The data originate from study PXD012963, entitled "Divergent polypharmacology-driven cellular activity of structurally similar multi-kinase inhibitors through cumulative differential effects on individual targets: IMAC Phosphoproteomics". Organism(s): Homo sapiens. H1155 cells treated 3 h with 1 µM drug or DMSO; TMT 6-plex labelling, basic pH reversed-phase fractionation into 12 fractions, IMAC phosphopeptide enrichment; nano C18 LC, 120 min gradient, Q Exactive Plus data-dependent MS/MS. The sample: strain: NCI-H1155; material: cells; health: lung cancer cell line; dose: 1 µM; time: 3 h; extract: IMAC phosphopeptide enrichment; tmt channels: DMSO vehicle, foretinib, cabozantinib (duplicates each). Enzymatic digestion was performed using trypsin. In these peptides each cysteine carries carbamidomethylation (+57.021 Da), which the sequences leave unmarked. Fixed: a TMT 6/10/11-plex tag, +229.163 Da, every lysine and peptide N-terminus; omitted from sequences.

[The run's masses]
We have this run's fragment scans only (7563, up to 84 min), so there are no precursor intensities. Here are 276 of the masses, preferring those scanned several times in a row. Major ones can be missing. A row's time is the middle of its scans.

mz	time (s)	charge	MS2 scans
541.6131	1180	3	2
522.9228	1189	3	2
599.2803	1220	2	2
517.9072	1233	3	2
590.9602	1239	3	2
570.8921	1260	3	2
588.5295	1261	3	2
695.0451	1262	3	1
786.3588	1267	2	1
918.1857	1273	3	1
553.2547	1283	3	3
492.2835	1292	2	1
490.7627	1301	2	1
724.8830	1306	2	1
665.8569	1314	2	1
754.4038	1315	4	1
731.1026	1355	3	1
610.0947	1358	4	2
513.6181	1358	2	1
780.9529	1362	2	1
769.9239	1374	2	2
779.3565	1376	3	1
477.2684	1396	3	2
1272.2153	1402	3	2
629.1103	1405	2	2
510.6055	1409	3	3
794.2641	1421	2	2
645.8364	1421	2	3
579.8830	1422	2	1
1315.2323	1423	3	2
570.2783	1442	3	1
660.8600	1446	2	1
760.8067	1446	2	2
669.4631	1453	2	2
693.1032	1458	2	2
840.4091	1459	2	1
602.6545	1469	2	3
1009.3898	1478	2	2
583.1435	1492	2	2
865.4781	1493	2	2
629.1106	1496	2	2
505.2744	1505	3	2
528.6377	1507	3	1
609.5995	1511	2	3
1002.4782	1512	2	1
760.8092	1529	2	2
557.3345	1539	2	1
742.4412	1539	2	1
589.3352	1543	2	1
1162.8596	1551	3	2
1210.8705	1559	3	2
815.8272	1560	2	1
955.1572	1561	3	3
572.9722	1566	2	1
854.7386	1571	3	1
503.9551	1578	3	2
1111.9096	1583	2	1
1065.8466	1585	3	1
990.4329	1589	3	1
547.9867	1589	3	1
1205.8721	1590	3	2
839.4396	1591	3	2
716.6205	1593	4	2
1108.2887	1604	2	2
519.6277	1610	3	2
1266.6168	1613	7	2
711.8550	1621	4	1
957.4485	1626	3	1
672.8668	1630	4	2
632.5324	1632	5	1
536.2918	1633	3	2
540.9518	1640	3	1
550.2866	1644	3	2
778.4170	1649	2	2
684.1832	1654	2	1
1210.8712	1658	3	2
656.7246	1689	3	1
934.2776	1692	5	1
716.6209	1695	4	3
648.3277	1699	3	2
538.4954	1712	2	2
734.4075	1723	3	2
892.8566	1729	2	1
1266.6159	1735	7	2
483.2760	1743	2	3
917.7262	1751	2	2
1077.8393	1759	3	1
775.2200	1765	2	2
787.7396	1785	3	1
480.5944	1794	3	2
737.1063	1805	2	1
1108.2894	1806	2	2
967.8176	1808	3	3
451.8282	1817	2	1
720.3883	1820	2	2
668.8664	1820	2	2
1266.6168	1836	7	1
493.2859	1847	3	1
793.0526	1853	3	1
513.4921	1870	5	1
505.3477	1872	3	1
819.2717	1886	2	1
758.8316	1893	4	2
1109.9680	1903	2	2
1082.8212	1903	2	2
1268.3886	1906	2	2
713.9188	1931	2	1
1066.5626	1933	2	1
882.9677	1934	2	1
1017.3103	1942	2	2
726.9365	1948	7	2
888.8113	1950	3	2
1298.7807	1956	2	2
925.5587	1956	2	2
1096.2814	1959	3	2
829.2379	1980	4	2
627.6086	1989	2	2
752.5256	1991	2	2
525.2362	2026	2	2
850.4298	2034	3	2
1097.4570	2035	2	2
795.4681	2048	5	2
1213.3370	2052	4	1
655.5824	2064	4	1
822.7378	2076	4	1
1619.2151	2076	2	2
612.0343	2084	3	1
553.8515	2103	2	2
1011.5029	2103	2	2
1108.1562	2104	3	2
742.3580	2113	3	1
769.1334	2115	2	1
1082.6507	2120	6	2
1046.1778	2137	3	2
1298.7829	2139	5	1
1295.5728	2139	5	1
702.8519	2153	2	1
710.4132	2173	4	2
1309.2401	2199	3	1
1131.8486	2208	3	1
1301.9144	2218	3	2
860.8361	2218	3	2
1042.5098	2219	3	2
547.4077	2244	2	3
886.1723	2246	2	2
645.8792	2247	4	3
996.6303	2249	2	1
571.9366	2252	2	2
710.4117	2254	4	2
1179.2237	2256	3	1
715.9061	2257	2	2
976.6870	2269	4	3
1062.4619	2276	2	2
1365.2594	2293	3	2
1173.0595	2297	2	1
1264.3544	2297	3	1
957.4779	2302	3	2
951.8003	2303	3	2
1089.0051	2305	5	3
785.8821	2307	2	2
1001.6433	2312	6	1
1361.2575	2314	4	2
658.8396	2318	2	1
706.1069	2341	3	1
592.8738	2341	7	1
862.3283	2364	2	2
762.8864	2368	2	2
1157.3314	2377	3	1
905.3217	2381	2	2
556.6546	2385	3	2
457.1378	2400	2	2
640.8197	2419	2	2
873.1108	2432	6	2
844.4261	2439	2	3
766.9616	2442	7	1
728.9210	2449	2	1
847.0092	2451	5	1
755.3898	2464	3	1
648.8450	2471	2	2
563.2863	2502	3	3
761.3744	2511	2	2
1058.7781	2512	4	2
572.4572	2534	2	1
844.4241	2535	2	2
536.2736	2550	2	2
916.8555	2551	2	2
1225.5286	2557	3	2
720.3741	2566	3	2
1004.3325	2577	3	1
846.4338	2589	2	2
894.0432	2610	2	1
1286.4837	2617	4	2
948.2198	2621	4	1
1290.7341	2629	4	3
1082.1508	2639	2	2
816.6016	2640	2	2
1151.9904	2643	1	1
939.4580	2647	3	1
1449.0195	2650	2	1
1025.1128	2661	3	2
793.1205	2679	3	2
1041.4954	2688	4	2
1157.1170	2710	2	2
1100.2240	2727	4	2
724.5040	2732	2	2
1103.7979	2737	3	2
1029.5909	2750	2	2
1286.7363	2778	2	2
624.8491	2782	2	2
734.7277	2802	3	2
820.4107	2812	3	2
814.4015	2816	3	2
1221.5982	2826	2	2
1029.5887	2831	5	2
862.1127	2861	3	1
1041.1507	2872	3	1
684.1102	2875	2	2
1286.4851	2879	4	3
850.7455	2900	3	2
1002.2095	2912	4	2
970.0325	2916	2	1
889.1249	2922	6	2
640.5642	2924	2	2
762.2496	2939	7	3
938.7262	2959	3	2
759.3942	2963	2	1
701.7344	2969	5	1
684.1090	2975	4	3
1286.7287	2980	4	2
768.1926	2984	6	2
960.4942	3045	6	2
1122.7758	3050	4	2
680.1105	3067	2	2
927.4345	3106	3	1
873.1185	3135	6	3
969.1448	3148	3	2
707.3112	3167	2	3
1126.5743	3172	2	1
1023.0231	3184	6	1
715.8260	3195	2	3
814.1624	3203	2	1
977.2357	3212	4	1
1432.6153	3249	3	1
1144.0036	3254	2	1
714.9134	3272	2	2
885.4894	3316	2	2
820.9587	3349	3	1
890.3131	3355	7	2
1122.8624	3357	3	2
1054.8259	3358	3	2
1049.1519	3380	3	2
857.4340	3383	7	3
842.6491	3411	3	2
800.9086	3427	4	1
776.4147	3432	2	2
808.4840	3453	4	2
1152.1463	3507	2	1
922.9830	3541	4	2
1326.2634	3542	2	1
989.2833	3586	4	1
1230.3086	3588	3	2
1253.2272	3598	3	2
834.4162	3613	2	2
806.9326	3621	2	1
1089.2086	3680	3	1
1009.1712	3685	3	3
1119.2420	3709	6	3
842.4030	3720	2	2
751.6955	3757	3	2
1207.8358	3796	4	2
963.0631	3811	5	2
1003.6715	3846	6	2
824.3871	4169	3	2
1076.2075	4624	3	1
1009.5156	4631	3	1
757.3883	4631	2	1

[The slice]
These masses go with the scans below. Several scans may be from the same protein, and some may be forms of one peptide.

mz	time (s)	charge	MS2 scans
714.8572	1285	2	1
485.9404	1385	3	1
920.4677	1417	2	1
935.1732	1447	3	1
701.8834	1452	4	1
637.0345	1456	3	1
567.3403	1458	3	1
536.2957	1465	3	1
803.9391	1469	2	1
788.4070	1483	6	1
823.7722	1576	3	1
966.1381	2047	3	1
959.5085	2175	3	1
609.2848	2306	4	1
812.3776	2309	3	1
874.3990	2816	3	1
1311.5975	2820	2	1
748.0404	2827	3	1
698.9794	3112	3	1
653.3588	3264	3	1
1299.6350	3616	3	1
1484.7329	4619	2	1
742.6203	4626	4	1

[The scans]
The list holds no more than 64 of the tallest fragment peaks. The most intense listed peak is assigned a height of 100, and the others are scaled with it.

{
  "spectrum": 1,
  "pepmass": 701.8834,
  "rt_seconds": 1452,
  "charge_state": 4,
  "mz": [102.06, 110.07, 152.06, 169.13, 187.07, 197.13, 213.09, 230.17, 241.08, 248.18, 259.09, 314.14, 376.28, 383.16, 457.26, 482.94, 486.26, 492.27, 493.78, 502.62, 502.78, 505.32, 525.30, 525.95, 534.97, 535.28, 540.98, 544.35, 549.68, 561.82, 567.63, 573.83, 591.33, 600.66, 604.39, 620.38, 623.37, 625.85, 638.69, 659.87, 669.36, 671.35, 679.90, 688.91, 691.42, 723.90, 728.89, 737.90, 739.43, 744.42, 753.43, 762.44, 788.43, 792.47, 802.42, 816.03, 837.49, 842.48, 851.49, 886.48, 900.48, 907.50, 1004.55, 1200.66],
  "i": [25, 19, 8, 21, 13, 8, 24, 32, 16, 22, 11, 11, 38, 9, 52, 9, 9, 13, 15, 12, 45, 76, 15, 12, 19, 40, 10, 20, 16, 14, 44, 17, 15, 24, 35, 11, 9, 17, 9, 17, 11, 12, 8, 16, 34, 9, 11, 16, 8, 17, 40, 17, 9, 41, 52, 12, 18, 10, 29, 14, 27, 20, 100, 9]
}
Top candidate: ASS(+79.97)PIKQSHEPVPDTSVEK with an M+1 precursor
Match confidence: 80%
Alternative assignments: AS(+79.97)SPIKQSHEPVPDTSVEK with an M+1 precursor, 15%
Same sequence; the site is what is uncertain.
From: YEATS domain-containing protein 2 (YEATS2, Q9ULM3)
Ions assigned, taking the likeliest candidate: immonium E at 102.06 | immonium H at 110.07 | internal-PD at 213.09 | cleaved tag at 230.17 | internal-PDT at 314.14 | y1 at 376.28 | b3-H3PO4 at 457.26 | b9+++ at 492.27 | y7-H2O++ at 493.78 | y7++ at 502.78 | y2 at 505.32 | b10+++ at 535.28 | b6++ at 561.82 | b11+++ at 567.63 | b12+++ at 600.66 | y3 at 604.39 | b8-H3PO4++ at 620.38 | b7++ at 625.85 | b8++ at 669.36 | b14+++ at 671.35 | b9-H3PO4++ at 688.91 | y4 at 691.42 | b9-H2O++ at 728.89 | b9++ at 737.90 | b10-H3PO4++ at 753.43 | y5 at 792.47 | b10++ at 802.42 | b12-H3PO4++ at 851.49 | b12++ at 900.48 | y6 at 907.50 | y7 at 1004.55 | y9 at 1200.66

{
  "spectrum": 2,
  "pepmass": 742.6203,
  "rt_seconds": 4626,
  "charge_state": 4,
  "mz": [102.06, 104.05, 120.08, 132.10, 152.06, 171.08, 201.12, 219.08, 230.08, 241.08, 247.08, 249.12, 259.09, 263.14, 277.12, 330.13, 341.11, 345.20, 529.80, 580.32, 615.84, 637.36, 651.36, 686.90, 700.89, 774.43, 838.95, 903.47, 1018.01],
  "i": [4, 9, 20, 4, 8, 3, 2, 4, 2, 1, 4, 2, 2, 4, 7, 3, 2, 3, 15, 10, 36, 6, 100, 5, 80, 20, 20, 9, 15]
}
Top candidate: DKPSGDTAAVFEEGGDVDDLLDMI
Match confidence: 99%
From: X-ray repair cross-complementing protein 5 (XRCC5, P13010)
Ions assigned: immonium E at 102.06 | immonium M at 104.05 | immonium F at 120.08 | y1 at 132.10 | internal-DM-CO at 219.08 | internal-GGD at 230.08 | internal-EE-H2O at 241.08 | internal-DM at 247.08 | internal-FE-CO at 249.12 | internal-EE at 259.09 | y2 at 263.14 | internal-FE at 277.12 | internal-DVD at 330.13 | b1 at 345.20 | b6++ at 529.80 | b7++ at 580.32 | b8++ at 615.84 | b9++ at 651.36 | b10++ at 700.89 | b11++ at 774.43 | b12++ at 838.95 | b13++ at 903.47 | b16++ at 1018.01

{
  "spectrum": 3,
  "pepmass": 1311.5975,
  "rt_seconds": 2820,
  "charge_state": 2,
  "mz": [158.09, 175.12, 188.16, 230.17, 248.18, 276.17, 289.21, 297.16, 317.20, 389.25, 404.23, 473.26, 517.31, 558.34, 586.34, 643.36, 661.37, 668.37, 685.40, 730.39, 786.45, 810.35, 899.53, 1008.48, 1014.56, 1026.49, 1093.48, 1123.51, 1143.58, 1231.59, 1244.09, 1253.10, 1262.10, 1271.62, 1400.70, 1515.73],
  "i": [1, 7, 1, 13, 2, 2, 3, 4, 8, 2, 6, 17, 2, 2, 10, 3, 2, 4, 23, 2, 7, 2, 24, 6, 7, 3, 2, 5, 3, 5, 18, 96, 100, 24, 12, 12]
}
Top candidate: SSS(+79.97)LGSYDDEQEDLTPAQLTR with an M+1 precursor
Match confidence: 80%
Alternative assignments: SSSLGS(+79.97)YDDEQEDLTPAQLTR with an M+1 precursor, 15%
Same sequence; the site is what is uncertain.
From: Protein FAM13A (FAM13A, O94988)
Ions assigned, taking the likeliest candidate: y1-NH3 at 158.09 | y1 at 175.12 | cleaved tag at 230.17 | y2 at 276.17 | a1 at 289.21 | internal-PAQ at 297.16 | b1 at 317.20 | y3 at 389.25 | b2 at 404.23 | b3-H3PO4 at 473.26 | y4 at 517.31 | b4-H3PO4 at 586.34 | b5-H3PO4 at 643.36 | y6-NH3 at 668.37 | y6 at 685.40 | b6-H3PO4 at 730.39 | y7 at 786.45 | b6-H2O at 810.35 | y8 at 899.53 | b8-H3PO4 at 1008.48 | y9 at 1014.56 | b9-H3PO4 at 1123.51 | precursor-H3PO4++ at 1262.10 | y12 at 1400.70 | y13 at 1515.73

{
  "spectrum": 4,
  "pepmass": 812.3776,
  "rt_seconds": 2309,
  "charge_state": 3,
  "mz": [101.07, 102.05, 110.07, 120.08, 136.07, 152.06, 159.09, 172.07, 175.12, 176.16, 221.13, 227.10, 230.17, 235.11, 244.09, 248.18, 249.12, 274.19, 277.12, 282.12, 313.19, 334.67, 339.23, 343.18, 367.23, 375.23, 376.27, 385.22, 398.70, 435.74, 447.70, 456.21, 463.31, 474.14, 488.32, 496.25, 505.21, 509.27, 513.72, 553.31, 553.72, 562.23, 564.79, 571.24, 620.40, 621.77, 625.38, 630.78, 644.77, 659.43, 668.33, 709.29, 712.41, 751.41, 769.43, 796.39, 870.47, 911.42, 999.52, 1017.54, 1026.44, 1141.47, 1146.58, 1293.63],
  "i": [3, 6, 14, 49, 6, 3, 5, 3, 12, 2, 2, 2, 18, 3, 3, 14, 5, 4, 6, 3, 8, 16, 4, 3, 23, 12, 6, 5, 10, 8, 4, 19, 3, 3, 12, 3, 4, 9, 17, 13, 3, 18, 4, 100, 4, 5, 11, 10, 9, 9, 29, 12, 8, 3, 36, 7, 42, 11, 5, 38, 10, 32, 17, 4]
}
Top candidate: HWDQDDDFEFTGSHLTVR with an M+1 precursor
Match confidence: 99%
From: Lysine-specific histone demethylase 1A (KDM1A, O60341)
Ions assigned: immonium Q at 101.07 | immonium E at 102.05 | immonium H at 110.07 | immonium F at 120.08 | immonium W at 159.09 | y1 at 175.12 | internal-FT-CO at 221.13 | cleaved tag at 230.17 | internal-DQ at 244.09 | internal-FT at 249.12 | y2 at 274.19 | internal-FE at 277.12 | internal-GSH at 282.12 | y5++ at 313.19 | b3++ at 334.67 | a1 at 339.23 | b1 at 367.23 | y3 at 375.23 | y7++ at 385.22 | b4++ at 398.70 | y8++ at 435.74 | b5-NH3++ at 447.70 | b5++ at 456.21 | internal-DQDD at 474.14 | y4 at 488.32 | b6-NH3++ at 505.21 | y9++ at 509.27 | b6++ at 513.72 | b2 at 553.31 | b7-H2O++ at 562.23 | y10-H2O++ at 564.79 | b7++ at 571.24 | y5 at 625.38 | b8++ at 644.77 | b3 at 668.33 | b9++ at 709.29 | y6 at 712.41 | y7 at 769.43 | b4 at 796.39 | y8 at 870.47 | b5 at 911.42 | y9 at 1017.54 | b6 at 1026.44 | b7 at 1141.47 | y10 at 1146.58

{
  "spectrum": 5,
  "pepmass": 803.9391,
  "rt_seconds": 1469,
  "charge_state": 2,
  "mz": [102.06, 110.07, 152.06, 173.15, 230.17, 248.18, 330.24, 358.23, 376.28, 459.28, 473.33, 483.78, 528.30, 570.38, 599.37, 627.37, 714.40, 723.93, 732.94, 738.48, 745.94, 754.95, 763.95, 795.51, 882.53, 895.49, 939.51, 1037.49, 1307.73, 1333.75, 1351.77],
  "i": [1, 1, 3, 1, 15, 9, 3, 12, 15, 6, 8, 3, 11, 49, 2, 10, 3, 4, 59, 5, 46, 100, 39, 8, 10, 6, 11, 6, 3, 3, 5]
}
Top candidate: QTS(+79.97)VSGPAPPK
Match confidence: 95%
From: Synapsin-1 (SYN1, P17600)
Ions assigned: cleaved tag at 230.17 | a1 at 330.24 | b1 at 358.23 | y1 at 376.28 | b2 at 459.28 | y2 at 473.33 | b3-H3PO4 at 528.30 | y3 at 570.38 | b4-H3PO4 at 627.37 | b5-H3PO4 at 714.40 | y5 at 738.48 | precursor-H3PO4++ at 754.95 | y7 at 882.53 | b8-H3PO4 at 939.51 | b8 at 1037.49

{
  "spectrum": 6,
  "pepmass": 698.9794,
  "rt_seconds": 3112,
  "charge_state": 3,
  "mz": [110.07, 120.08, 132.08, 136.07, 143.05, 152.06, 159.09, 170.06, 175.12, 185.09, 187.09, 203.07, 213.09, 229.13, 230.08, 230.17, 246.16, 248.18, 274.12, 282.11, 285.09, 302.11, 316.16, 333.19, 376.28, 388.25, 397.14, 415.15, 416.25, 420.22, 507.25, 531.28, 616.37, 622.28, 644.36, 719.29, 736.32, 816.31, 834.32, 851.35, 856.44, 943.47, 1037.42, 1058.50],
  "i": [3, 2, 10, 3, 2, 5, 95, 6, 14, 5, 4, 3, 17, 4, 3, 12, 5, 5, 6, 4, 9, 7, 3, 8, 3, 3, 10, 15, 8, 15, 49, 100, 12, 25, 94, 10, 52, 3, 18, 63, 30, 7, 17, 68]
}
Top candidate: WDLPDSDWDNDSSSAR
Match confidence: 99%
From: Spectrin beta chain, non-erythrocytic 2 (SPTBN2, O15020)
Ions assigned: immonium W at 159.09 | y1 at 175.12 | internal-PD-CO at 185.09 | internal-DS at 203.07 | internal-PD at 213.09 | y2-NH3 at 229.13 | internal-DN at 230.08 | cleaved tag at 230.17 | y2 at 246.16 | internal-DW-CO at 274.12 | internal-DW at 302.11 | y3-NH3 at 316.16 | y3 at 333.19 | a1 at 388.25 | internal-PDSD at 415.15 | b1 at 416.25 | y4 at 420.22 | y5 at 507.25 | b2 at 531.28 | a3 at 616.37 | y6 at 622.28 | b3 at 644.36 | y7-NH3 at 719.29 | y7 at 736.32 | y8-NH3 at 834.32 | y8 at 851.35 | b5 at 856.44 | b6 at 943.47 | y9 at 1037.42 | b7 at 1058.50

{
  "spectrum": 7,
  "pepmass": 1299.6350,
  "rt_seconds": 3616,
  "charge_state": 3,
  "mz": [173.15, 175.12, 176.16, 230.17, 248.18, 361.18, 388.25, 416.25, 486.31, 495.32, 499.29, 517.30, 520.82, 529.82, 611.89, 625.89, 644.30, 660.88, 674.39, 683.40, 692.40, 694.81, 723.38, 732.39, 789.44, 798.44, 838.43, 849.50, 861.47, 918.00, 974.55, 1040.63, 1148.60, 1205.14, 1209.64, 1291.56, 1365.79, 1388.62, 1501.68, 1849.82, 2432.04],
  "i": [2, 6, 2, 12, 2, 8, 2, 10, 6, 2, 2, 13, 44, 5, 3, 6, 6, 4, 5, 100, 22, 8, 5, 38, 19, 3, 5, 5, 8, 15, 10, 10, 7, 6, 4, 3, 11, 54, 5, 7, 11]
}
Top candidate: WTPKS(+79.97)PLDPDSGLLSCTLPNGFGGQSGPEGER with an M+2 precursor
Match confidence: 99%
From: Sentrin-specific protease 3 (SENP3, Q9H4L4)
Ions assigned: y1 at 175.12 | cleaved tag at 230.17 | y3 at 361.18 | a1 at 388.25 | b1 at 416.25 | b4++ at 486.31 | b2-H2O at 499.29 | b2 at 517.30 | b5-H3PO4++ at 520.82 | b7-H3PO4++ at 625.89 | y6 at 644.30 | b8-H3PO4++ at 683.40 | y14++ at 694.81 | b8-H2O++ at 723.38 | b8++ at 732.39 | b10-H3PO4++ at 789.44 | b10++ at 838.43 | b12-H3PO4++ at 861.47 | b13-H3PO4++ at 918.00 | b14-H3PO4++ at 974.55 | b5-H3PO4 at 1040.63 | b17-H3PO4++ at 1148.60 | b18-H3PO4++ at 1205.14 | y13 at 1291.56 | b8-H3PO4 at 1365.79 | y14 at 1388.62 | y18 at 1849.82

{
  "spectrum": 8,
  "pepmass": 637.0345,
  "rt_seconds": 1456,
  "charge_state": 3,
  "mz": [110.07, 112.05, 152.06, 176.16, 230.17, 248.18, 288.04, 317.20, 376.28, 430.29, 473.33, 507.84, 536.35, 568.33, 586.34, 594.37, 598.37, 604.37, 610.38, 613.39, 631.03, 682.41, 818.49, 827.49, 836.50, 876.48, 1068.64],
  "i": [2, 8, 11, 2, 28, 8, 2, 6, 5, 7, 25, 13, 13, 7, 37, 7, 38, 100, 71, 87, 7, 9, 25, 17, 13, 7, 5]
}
Top candidate: SLSS(+79.97)PGGPSKPK
Match confidence: 90%
Alternative assignments: SLS(+79.97)SPGGPSKPK, 10%
Same sequence; the site is what is uncertain.
From: Tether containing UBX domain for GLUT4 (ASPSCR1, Q9BZE9)
Ions assigned, taking the likeliest candidate: cleaved tag at 230.17 | b1 at 317.20 | y1 at 376.28 | b2 at 430.29 | y2 at 473.33 | y5++ at 507.84 | y6++ at 536.35 | b4-H3PO4 at 586.34 | precursor-H3PO4+++ at 604.37 | y8++ at 613.39 | precursor-H2O+++ at 631.03

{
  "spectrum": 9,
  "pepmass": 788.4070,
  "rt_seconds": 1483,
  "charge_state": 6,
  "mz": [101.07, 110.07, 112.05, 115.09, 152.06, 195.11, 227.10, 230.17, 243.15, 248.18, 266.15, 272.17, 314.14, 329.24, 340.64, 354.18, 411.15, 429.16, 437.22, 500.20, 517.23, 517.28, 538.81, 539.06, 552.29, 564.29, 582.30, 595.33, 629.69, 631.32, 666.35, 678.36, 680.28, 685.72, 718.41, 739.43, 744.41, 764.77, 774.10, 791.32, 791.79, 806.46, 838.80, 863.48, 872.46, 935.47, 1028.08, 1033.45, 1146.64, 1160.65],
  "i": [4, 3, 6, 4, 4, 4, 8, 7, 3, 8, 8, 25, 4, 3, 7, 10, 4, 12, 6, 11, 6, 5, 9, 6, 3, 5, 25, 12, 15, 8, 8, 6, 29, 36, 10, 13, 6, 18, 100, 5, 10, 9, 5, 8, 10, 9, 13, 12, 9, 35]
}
Top candidate: VHEPPREDAAPTKPAPPAPPPPQNLQPESDAPQQPGSS(+79.97)PR with an M+2 precursor
Match confidence: 80%
Alternative assignments: VHEPPREDAAPTKPAPPAPPPPQNLQPESDAPQQPGS(+79.97)SPR with an M+2 precursor, 10%
Same sequence; the site is what is uncertain.
From: Nuclear receptor corepressor 2 (NCOR2, Q9Y618)
Ions assigned, taking the likeliest candidate: immonium Q at 101.07 | immonium H at 110.07 | internal-PP at 195.11 | internal-EP at 227.10 | cleaved tag at 230.17 | internal-PAP at 266.15 | y2 at 272.17 | internal-PES at 314.14 | b1 at 329.24 | y6++ at 340.64 | internal-PQQ at 354.18 | internal-PESD at 429.16 | internal-PPQN at 437.22 | internal-PESDA at 500.20 | y9++ at 517.23 | internal-PPPPQ at 517.28 | y6-H3PO4 at 582.30 | b13+++ at 629.69 | internal-PPPPQN at 631.32 | b10++ at 666.35 | internal-PPQNLQ at 678.36 | y6 at 680.28 | b15+++ at 685.72 | b18+++ at 774.10 | y7-NH3 at 791.32 | b19+++ at 806.46 | b20+++ at 838.80 | y9-H3PO4 at 935.47 | b15++ at 1028.08 | y9 at 1033.45 | b18++ at 1160.65

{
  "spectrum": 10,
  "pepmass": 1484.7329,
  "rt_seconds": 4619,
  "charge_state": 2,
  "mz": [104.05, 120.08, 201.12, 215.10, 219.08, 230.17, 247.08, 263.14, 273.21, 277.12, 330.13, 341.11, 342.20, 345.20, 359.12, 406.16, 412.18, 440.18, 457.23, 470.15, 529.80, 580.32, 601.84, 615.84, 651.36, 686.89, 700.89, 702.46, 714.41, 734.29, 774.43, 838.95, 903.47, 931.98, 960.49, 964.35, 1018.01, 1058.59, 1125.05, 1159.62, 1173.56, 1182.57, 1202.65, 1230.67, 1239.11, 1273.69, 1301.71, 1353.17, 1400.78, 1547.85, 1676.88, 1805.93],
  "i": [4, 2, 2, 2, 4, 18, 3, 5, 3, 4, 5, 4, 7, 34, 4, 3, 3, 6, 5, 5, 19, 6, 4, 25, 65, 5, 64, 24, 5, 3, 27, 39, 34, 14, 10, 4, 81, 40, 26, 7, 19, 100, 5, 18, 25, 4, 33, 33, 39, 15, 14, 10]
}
Top candidate: DKPSGDTAAVFEEGGDVDDLLDMI with an M+1 precursor
Match confidence: 99%
From: X-ray repair cross-complementing protein 5 (XRCC5, P13010)
Ions assigned: immonium M at 104.05 | immonium F at 120.08 | internal-DV at 215.10 | internal-DM-CO at 219.08 | cleaved tag at 230.17 | internal-DM at 247.08 | y2 at 263.14 | internal-FE at 277.12 | internal-DVD at 330.13 | internal-DLL at 342.20 | b1 at 345.20 | internal-EGGD at 359.12 | internal-FEE at 406.16 | internal-DDLL at 457.23 | b2 at 702.46 | b12++ at 838.95 | b13++ at 903.47 | b14++ at 931.98 | b15++ at 960.49 | b16++ at 1018.01 | b6 at 1058.59 | b18++ at 1125.05 | b19-H2O++ at 1173.56 | b19++ at 1182.57 | b8 at 1230.67 | b20++ at 1239.11 | b9 at 1301.71 | b22++ at 1353.17 | b10 at 1400.78 | b11 at 1547.85 | b12 at 1676.88 | b13 at 1805.93

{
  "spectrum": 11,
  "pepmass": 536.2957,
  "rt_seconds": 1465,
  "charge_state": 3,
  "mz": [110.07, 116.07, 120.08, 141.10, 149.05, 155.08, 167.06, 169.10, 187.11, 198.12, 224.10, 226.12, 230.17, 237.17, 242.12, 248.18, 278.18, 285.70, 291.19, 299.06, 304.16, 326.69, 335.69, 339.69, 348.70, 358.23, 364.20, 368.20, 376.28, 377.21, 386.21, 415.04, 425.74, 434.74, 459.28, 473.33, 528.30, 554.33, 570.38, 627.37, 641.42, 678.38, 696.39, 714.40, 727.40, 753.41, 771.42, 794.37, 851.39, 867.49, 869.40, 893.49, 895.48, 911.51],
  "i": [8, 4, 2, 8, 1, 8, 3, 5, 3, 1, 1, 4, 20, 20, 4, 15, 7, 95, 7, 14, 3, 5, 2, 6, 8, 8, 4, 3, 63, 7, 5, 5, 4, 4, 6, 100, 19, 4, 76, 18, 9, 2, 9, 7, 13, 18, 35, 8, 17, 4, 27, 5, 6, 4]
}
The same neutral mass as scan 5, at another charge and at about the same time. Recurring here: scan 5's b1, b2, y1, y2 and y3.
Top candidate: QTS(+79.97)VSGPAPPK
Match confidence: 95%
From: Synapsin-1 (SYN1, P17600)
Ions assigned: internal-PA-CO at 141.10 | internal-GP at 155.08 | internal-PA at 169.10 | internal-VS at 187.11 | internal-SGP-H2O at 224.10 | internal-GPA at 226.12 | cleaved tag at 230.17 | y2++ at 237.17 | internal-SGP at 242.12 | y3++ at 285.70 | b1 at 358.23 | y1 at 376.28 | b2 at 459.28 | y2 at 473.33 | b3-H3PO4 at 528.30 | y3 at 570.38 | b4-H3PO4 at 627.37 | y4 at 641.42 | b5-H3PO4 at 714.40 | b6-H3PO4 at 771.42 | b5-H2O at 794.37 | b6-H2O at 851.39 | b6 at 869.40

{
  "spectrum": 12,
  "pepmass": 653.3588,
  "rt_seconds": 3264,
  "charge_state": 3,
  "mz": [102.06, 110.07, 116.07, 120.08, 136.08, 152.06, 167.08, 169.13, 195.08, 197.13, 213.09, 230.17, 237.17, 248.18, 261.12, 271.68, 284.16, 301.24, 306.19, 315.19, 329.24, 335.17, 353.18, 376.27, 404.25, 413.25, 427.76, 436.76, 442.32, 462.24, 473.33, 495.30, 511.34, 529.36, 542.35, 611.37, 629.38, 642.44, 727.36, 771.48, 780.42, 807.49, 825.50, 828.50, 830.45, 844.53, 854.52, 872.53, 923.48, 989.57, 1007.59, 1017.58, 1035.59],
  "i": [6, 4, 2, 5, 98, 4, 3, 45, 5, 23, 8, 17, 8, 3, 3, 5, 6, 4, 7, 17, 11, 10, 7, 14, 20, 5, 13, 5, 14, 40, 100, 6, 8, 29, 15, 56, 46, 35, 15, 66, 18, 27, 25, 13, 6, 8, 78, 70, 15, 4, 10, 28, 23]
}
Top candidate: VLSLETYPVSS(+79.97)PK
Match confidence: 98%
From: Polyamine-transporting ATPase 13A3 (ATP13A3, Q9H7F0)
Ions assigned: immonium E at 102.06 | immonium Y at 136.08 | internal-PV-CO at 169.13 | internal-PV at 197.13 | cleaved tag at 230.17 | y2++ at 237.17 | internal-YP at 261.12 | y3-H3PO4++ at 271.68 | internal-PVS at 284.16 | a1 at 301.24 | y4-H3PO4++ at 315.19 | b1 at 329.24 | y1 at 376.27 | y6-H3PO4++ at 413.25 | b2 at 442.32 | y6++ at 462.24 | y2 at 473.33 | b3-H2O at 511.34 | b3 at 529.36 | y3-H3PO4 at 542.35 | y4-H3PO4 at 629.38 | b4 at 642.44 | y4 at 727.36 | b5 at 771.48 | y6-H3PO4 at 825.50 | a6 at 844.53 | b6-H2O at 854.52 | b6 at 872.53 | y6 at 923.48 | a7 at 1007.59 | b7-H2O at 1017.58 | b7 at 1035.59

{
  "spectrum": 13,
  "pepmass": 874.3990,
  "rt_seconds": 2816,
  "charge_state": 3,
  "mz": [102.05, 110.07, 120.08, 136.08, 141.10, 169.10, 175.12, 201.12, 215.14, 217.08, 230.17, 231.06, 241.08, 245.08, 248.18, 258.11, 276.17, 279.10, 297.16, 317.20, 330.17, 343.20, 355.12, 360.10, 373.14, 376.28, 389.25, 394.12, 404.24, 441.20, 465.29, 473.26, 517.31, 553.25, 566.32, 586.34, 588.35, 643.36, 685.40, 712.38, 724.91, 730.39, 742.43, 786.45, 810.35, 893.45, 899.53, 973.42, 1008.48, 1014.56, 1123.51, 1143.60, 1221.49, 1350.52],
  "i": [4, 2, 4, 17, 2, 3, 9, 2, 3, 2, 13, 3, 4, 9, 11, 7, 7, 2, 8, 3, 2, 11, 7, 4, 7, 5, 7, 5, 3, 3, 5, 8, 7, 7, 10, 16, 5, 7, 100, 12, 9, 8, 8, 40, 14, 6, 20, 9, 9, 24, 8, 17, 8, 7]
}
Top candidate: SSS(+79.97)LGSYDDEQEDLTPAQLTR
Match confidence: 90%
Alternative assignments: SS(+79.97)SLGSYDDEQEDLTPAQLTR, 5%
Same sequence; the site is what is uncertain.
From: Protein FAM13A (FAM13A, O94988)
Ions assigned, taking the likeliest candidate: immonium E at 102.05 | immonium Y at 136.08 | internal-PA-CO at 141.10 | internal-PA at 169.10 | y1 at 175.12 | internal-LT at 215.14 | internal-DE-CO at 217.08 | cleaved tag at 230.17 | internal-DD at 231.06 | internal-DE at 245.08 | internal-EQ at 258.11 | y2 at 276.17 | internal-YD at 279.10 | internal-PAQ at 297.16 | b1 at 317.20 | internal-DLT at 330.17 | y6++ at 343.20 | internal-DEQ-H2O at 355.12 | internal-DDE at 360.10 | internal-DEQ at 373.14 | y3 at 389.25 | internal-YDD at 394.12 | b2 at 404.24 | b3-H3PO4 at 473.26 | y4 at 517.31 | b4-H3PO4 at 586.34 | y5 at 588.35 | b5-H3PO4 at 643.36 | y6 at 685.40 | b6-H3PO4 at 730.39 | y7 at 786.45 | b7-H3PO4 at 893.45 | y8 at 899.53 | b7-H2O at 973.42 | b8-H3PO4 at 1008.48 | y9 at 1014.56 | b9-H3PO4 at 1123.51 | y10 at 1143.60 | b9 at 1221.49 | b10 at 1350.52

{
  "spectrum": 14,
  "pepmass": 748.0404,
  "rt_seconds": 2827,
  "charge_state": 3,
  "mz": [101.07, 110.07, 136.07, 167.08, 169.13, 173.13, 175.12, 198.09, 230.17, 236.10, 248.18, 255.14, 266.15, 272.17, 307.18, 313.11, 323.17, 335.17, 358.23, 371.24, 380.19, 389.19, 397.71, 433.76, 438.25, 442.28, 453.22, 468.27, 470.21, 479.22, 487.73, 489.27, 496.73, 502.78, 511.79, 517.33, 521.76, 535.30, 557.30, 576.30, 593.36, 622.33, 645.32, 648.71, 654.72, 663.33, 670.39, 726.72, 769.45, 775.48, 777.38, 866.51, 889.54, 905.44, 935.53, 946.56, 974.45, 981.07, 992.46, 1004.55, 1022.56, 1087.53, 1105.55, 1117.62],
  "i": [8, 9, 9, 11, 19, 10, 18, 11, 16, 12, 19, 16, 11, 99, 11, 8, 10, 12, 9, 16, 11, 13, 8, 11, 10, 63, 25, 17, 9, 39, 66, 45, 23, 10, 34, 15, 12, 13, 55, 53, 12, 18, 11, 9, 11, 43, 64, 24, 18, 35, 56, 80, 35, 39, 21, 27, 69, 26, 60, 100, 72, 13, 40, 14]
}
Top candidate: AGM(+15.99)SSNQSISS(+79.97)PVLDAVPR with an M+1 precursor
Match confidence: 85%
Alternative assignments: anything else, 15%
From: Serine/arginine repetitive matrix protein 2 (SRRM2, Q9UQ35)
Ions assigned: immonium Q at 101.07 | y1 at 175.12 | cleaved tag at 230.17 | y2-NH3 at 255.14 | y2 at 272.17 | b2 at 358.23 | y3 at 371.24 | y8++ at 433.76 | y4 at 442.28 | y9-H3PO4++ at 468.27 | y10-H3PO4++ at 511.79 | y5 at 557.30 | y6 at 670.39 | y7 at 769.45 | y8 at 866.51 | y9-H3PO4 at 935.53 | y10-H3PO4 at 1022.56

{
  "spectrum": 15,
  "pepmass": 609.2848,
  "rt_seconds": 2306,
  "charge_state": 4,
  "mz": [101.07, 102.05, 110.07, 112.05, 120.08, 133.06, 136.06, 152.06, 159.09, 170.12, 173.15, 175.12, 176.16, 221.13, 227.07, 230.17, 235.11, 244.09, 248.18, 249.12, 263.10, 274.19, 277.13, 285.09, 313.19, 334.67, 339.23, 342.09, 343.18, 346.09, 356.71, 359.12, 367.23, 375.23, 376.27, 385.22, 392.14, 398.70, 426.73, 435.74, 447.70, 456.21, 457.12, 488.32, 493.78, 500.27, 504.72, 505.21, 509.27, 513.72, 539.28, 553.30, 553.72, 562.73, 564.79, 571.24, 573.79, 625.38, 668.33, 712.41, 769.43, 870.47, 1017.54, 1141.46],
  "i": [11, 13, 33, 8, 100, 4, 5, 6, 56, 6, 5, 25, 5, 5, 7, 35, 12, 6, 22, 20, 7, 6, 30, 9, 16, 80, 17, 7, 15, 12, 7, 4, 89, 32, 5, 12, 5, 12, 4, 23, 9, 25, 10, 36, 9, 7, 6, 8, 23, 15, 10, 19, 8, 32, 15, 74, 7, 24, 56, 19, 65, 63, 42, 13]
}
Top candidate: HWDQDDDFEFTGSHLTVR
Match confidence: 99%
From: Lysine-specific histone demethylase 1A (KDM1A, O60341)
Ions assigned: immonium Q at 101.07 | immonium E at 102.05 | immonium H at 110.07 | immonium F at 120.08 | immonium W at 159.09 | y1 at 175.12 | internal-FT-CO at 221.13 | cleaved tag at 230.17 | internal-DF-CO at 235.11 | internal-DQ at 244.09 | internal-FT at 249.12 | internal-DF at 263.10 | y2 at 274.19 | y5++ at 313.19 | b3++ at 334.67 | a1 at 339.23 | internal-DDD at 346.09 | y6++ at 356.71 | internal-DQD at 359.12 | b1 at 367.23 | y3 at 375.23 | y7++ at 385.22 | internal-DFE at 392.14 | b4++ at 398.70 | y8-H2O++ at 426.73 | y8++ at 435.74 | b5-NH3++ at 447.70 | b5++ at 456.21 | y4 at 488.32 | y9-H2O++ at 500.27 | b6-H2O++ at 504.72 | b6-NH3++ at 505.21 | y9++ at 509.27 | b6++ at 513.72 | b2 at 553.30 | b7-NH3++ at 562.73 | y10-H2O++ at 564.79 | b7++ at 571.24 | y10++ at 573.79 | y5 at 625.38 | b3 at 668.33 | y6 at 712.41 | y7 at 769.43 | y8 at 870.47 | y9 at 1017.54 | b7 at 1141.46

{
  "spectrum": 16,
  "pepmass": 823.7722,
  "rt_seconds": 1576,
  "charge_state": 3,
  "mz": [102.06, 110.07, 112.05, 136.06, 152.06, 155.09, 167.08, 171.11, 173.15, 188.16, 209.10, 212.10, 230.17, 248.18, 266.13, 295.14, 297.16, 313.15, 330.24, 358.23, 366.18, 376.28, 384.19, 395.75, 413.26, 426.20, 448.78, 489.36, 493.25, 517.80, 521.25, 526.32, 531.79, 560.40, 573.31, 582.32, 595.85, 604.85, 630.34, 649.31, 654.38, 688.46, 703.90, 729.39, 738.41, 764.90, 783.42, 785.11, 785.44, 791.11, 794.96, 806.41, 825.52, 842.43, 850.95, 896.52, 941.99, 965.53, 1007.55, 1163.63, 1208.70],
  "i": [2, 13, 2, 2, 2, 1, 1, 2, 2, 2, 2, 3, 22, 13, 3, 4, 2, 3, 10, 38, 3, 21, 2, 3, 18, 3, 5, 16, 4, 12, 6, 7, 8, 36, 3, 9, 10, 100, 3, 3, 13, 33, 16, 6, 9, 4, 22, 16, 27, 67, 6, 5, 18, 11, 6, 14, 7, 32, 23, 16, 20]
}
Top candidate: QPAQELS(+79.97)PTPGGTAHQALK
Match confidence: 99%
From: Centrosomal protein of 131 kDa (CEP131, Q9UPN4)
Ions assigned: immonium E at 102.06 | immonium H at 110.07 | internal-AH at 209.10 | internal-PGG at 212.10 | cleaved tag at 230.17 | internal-HQ at 266.13 | internal-PAQ at 297.16 | internal-TPGG at 313.15 | a1 at 330.24 | b1 at 358.23 | y1 at 376.28 | internal-PGGTA at 384.19 | y5++ at 413.26 | internal-PAQE at 426.20 | y6++ at 448.78 | y2 at 489.36 | internal-PGGTAH at 521.25 | b3 at 526.32 | y3 at 560.40 | y10-H2O++ at 595.85 | y10++ at 604.85 | b4 at 654.38 | y4 at 688.46 | y12++ at 703.90 | y13-H3PO4++ at 738.41 | b5 at 783.42 | precursor-H3PO4+++ at 791.11 | y14-H3PO4++ at 794.96 | y5 at 825.52 | b15-H3PO4++ at 842.43 | b17-H3PO4++ at 941.99 | b7-H3PO4 at 965.53 | y18-H3PO4++ at 1007.55 | b9-H3PO4 at 1163.63 | y10 at 1208.70

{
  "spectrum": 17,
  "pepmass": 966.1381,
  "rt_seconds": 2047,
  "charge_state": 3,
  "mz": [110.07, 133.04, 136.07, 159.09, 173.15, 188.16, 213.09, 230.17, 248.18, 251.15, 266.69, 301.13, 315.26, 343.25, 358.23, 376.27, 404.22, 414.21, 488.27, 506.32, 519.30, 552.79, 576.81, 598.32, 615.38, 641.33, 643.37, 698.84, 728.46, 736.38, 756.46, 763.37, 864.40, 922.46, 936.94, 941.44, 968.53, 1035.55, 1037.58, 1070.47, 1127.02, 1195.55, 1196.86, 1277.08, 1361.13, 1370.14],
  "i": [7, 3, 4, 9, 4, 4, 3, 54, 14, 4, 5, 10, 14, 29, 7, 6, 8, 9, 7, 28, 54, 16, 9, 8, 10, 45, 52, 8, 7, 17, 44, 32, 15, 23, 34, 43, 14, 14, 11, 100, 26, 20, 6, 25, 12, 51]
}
Top candidate: IYHLPDAESDEDEDFKEQTR with an M+1 precursor
Match confidence: 99%
From: Septin-2 (SEPTIN2, Q15019)
Ions assigned: immonium H at 110.07 | internal-PD at 213.09 | cleaved tag at 230.17 | internal-HL at 251.15 | internal-YH at 301.13 | a1 at 315.26 | b1 at 343.25 | y3 at 404.22 | internal-YHL at 414.21 | b2 at 506.32 | y6++ at 519.30 | y7++ at 576.81 | a3 at 615.38 | y8++ at 641.33 | b3 at 643.37 | y9++ at 698.84 | a4 at 728.46 | b4 at 756.46 | y10++ at 763.37 | y12++ at 864.40 | b6 at 968.53 | y6 at 1037.58 | y16++ at 1070.47 | y17++ at 1127.02 | y18++ at 1195.55 | y19++ at 1277.08

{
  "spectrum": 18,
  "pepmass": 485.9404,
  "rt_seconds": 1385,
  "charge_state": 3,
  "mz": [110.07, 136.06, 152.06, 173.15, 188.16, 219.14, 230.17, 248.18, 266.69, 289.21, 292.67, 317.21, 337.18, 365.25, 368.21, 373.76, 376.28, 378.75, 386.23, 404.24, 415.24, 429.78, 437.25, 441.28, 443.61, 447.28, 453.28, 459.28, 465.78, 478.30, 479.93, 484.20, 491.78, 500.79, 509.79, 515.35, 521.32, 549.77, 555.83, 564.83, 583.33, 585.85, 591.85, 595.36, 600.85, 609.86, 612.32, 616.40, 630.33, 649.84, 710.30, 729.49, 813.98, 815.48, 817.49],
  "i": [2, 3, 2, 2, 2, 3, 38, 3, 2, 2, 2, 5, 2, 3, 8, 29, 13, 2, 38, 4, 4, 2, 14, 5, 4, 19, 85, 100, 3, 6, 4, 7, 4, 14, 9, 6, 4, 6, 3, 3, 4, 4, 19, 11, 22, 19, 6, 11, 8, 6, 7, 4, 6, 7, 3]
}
Top candidate: SS(+79.97)PELTRK
Match confidence: 95%
From: Serine/arginine repetitive matrix protein 2 (SRRM2, Q9UQ35)
Ions assigned: cleaved tag at 230.17 | y2++ at 266.69 | a1 at 289.21 | y4-NH3++ at 365.25 | y4++ at 373.76 | y1 at 376.28 | b2-H3PO4 at 386.23 | precursor-H3PO4+++ at 453.28 | y6-NH3++ at 478.30 | precursor-H2O+++ at 479.93 | b2 at 484.20 | b7-H3PO4++ at 491.78 | y2-NH3 at 515.35 | y7-H3PO4++ at 521.32 | b4-H3PO4 at 612.32 | y3-NH3 at 616.40 | b4 at 710.30 | y4-NH3 at 729.49

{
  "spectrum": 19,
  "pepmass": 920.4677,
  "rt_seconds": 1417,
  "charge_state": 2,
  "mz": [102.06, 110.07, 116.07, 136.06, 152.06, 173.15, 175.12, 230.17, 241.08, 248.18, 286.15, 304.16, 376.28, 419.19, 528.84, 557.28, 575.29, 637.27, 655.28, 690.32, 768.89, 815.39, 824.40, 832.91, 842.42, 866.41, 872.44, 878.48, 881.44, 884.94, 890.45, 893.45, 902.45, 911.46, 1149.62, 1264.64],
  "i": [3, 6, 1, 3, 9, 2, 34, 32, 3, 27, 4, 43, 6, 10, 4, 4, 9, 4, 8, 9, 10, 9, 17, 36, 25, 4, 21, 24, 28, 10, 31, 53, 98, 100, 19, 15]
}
Top candidate: YGSIIDRDDRDER with an M+1 precursor
Match confidence: 99%
From: RNA-binding protein 5 (RBM5, P52756)
Ions assigned: immonium E at 102.06 | y1 at 175.12 | cleaved tag at 230.17 | y2-H2O at 286.15 | y2 at 304.16 | y3 at 419.19 | y4-H2O at 557.28 | y4 at 575.29 | y5 at 690.32 | b12-NH3++ at 824.40 | b12++ at 832.91 | b6 at 878.48 | precursor-NH3++ at 911.46 | b8 at 1149.62 | b9 at 1264.64

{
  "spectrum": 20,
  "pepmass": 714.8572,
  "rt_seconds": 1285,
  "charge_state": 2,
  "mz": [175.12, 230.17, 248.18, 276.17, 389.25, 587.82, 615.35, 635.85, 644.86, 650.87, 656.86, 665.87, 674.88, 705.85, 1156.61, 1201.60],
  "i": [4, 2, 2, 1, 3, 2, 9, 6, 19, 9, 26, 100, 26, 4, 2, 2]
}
Top candidate: SSRSS(+79.97)PELTR
Match confidence: 50%
Alternative assignments: S(+79.97)SRSSPELTR, 15%; SS(+79.97)RSSPELTR, 15%; SSRS(+79.97)SPELTR, 10%
Same sequence; the site is what is uncertain.
From: Serine/arginine repetitive matrix protein 2 (SRRM2, Q9UQ35)
Ions assigned, taking the likeliest candidate: y1 at 175.12 | cleaved tag at 230.17 | y2 at 276.17 | y3 at 389.25 | y5 at 615.35 | precursor-H3PO4++ at 665.87 | precursor-H2O++ at 705.85 | b9-H3PO4 at 1156.61

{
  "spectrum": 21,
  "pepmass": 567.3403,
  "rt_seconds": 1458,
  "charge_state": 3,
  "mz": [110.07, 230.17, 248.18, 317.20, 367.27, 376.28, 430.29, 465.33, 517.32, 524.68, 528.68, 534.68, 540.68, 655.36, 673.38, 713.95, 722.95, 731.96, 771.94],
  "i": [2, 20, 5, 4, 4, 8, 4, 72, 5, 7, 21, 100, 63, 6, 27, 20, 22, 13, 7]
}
Top candidate: SLSSS(+79.97)PVKK
Match confidence: 80%
Alternative assignments: SLSS(+79.97)SPVKK, 15%
Same sequence; the site is what is uncertain.
From: Cdc42 effector protein 4 (CDC42EP4, Q9H3Q1)
Ions assigned, taking the likeliest candidate: cleaved tag at 230.17 | b1 at 317.20 | y2++ at 367.27 | y1 at 376.28 | b2 at 430.29 | y4++ at 465.33 | b3 at 517.32 | precursor-H3PO4+++ at 534.68 | b5-H3PO4 at 673.38

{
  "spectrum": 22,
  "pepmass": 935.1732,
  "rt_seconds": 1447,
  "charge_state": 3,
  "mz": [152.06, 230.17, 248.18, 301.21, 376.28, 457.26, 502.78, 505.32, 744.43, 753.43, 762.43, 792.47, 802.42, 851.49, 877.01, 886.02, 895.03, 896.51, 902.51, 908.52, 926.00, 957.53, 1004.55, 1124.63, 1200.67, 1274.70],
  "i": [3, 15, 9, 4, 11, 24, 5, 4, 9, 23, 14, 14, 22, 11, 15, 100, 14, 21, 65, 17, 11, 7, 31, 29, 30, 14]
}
Top candidate: ASS(+79.97)PIKQSHEPVPDTSVEK
Match confidence: 70%
Alternative assignments: AS(+79.97)SPIKQSHEPVPDTSVEK, 10%; ASSPIKQS(+79.97)HEPVPDTSVEK, 5%
Same sequence; the site is what is uncertain.
From: YEATS domain-containing protein 2 (YEATS2, Q9ULM3)
Ions assigned, taking the likeliest candidate: cleaved tag at 230.17 | b1 at 301.21 | y1 at 376.28 | b3-H3PO4 at 457.26 | y7++ at 502.78 | y2 at 505.32 | b10-H3PO4++ at 753.43 | y5 at 792.47 | b10++ at 802.42 | b12-H3PO4++ at 851.49 | precursor-H3PO4+++ at 902.51 | b14-H3PO4++ at 957.53 | y7 at 1004.55 | y9 at 1200.67

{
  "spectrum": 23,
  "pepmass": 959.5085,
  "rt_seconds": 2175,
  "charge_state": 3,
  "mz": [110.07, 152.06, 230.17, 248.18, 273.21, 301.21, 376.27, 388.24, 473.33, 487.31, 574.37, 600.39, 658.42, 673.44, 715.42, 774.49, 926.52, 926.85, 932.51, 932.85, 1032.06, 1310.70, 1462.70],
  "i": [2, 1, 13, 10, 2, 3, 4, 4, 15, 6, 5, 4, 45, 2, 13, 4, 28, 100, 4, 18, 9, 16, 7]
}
Top candidate: ASVLDTSMSAGSGS(+79.97)PSKTVTPK with an M+1 precursor
Match confidence: 65%
Alternative assignments: ASVLDTS(+79.97)MSAGSGSPSKTVTPK with an M+1 precursor, 10%; ASVLDTSMS(+79.97)AGSGSPSKTVTPK with an M+1 precursor, 10%; ASVLDTSMSAGS(+79.97)GSPSKTVTPK with an M+1 precursor, 5%
Same sequence; the site is what is uncertain.
From: LIM and calponin homology domains-containing protein 1 (LIMCH1, Q9UPQ0)
Ions assigned, taking the likeliest candidate: cleaved tag at 230.17 | a1 at 273.21 | b1 at 301.21 | y1 at 376.27 | b2 at 388.24 | y2 at 473.33 | b3 at 487.31 | y3 at 574.37 | b4 at 600.39 | y8++ at 658.42 | y4 at 673.44 | b5 at 715.42 | y5 at 774.49 | y17-H3PO4++ at 1032.06 | b14-H3PO4 at 1462.70

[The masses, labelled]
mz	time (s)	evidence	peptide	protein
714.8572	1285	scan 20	SSRSS(+79.97)PELTR (site uncertain)	SRRM2
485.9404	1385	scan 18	SS(+79.97)PELTRK	SRRM2
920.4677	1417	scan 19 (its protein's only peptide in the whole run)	YGSIIDRDDRDER with an M+1 precursor	RBM5 (rests on one peptide)
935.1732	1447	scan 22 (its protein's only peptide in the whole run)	ASS(+79.97)PIKQSHEPVPDTSVEK (site uncertain)	YEATS2 (rests on one peptide)
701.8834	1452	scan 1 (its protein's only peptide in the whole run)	ASS(+79.97)PIKQSHEPVPDTSVEK with an M+1 precursor (site uncertain)	YEATS2 (rests on one peptide)
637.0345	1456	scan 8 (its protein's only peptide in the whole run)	SLSS(+79.97)PGGPSKPK (site uncertain)	ASPSCR1 (rests on one peptide)
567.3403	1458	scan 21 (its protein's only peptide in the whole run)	SLSSS(+79.97)PVKK (site uncertain)	CDC42EP4 (rests on one peptide)
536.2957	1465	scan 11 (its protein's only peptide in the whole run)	QTS(+79.97)VSGPAPPK	SYN1 (rests on one peptide)
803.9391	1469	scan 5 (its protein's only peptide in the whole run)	QTS(+79.97)VSGPAPPK	SYN1 (rests on one peptide)
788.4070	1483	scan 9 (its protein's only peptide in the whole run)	VHEPPREDAAPTKPAPPAPPPPQNLQPESDAPQQPGSS(+79.97)PR with an M+2 precursor (site uncertain)	NCOR2 (rests on one peptide)
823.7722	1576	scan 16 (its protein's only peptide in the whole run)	QPAQELS(+79.97)PTPGGTAHQALK	CEP131 (rests on one peptide)
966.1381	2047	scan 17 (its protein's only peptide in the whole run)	IYHLPDAESDEDEDFKEQTR with an M+1 precursor	SEPTIN2 (rests on one peptide)
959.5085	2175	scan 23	ASVLDTSMSAGSGS(+79.97)PSKTVTPK with an M+1 precursor (site uncertain)	LIMCH1
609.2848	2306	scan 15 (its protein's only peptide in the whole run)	HWDQDDDFEFTGSHLTVR	KDM1A (rests on one peptide)
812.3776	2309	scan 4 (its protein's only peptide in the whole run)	HWDQDDDFEFTGSHLTVR with an M+1 precursor	KDM1A (rests on one peptide)
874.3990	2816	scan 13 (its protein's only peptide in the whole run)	SSS(+79.97)LGSYDDEQEDLTPAQLTR (site uncertain)	FAM13A (rests on one peptide)
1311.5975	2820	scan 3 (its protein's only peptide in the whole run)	SSS(+79.97)LGSYDDEQEDLTPAQLTR with an M+1 precursor (site uncertain)	FAM13A (rests on one peptide)
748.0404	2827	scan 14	AGM(+15.99)SSNQSISS(+79.97)PVLDAVPR with an M+1 precursor	SRRM2
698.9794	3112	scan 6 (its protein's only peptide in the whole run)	WDLPDSDWDNDSSSAR	SPTBN2 (rests on one peptide)
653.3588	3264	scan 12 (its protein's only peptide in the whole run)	VLSLETYPVSS(+79.97)PK	ATP13A3 (rests on one peptide)
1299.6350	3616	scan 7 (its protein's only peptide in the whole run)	WTPKS(+79.97)PLDPDSGLLSCTLPNGFGGQSGPEGER with an M+2 precursor	SENP3 (rests on one peptide)
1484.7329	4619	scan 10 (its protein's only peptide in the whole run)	DKPSGDTAAVFEEGGDVDDLLDMI with an M+1 precursor	XRCC5 (rests on one peptide)
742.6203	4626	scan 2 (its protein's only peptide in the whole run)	DKPSGDTAAVFEEGGDVDDLLDMI	XRCC5 (rests on one peptide)

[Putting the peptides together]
- Scans 14, 18 and 20: 3 peptides of Serine/arginine repetitive matrix protein 2 (SRRM2, Q9UQ35). These scans cover residues 1394-1412 and 1690-1700 of its 2752 residues.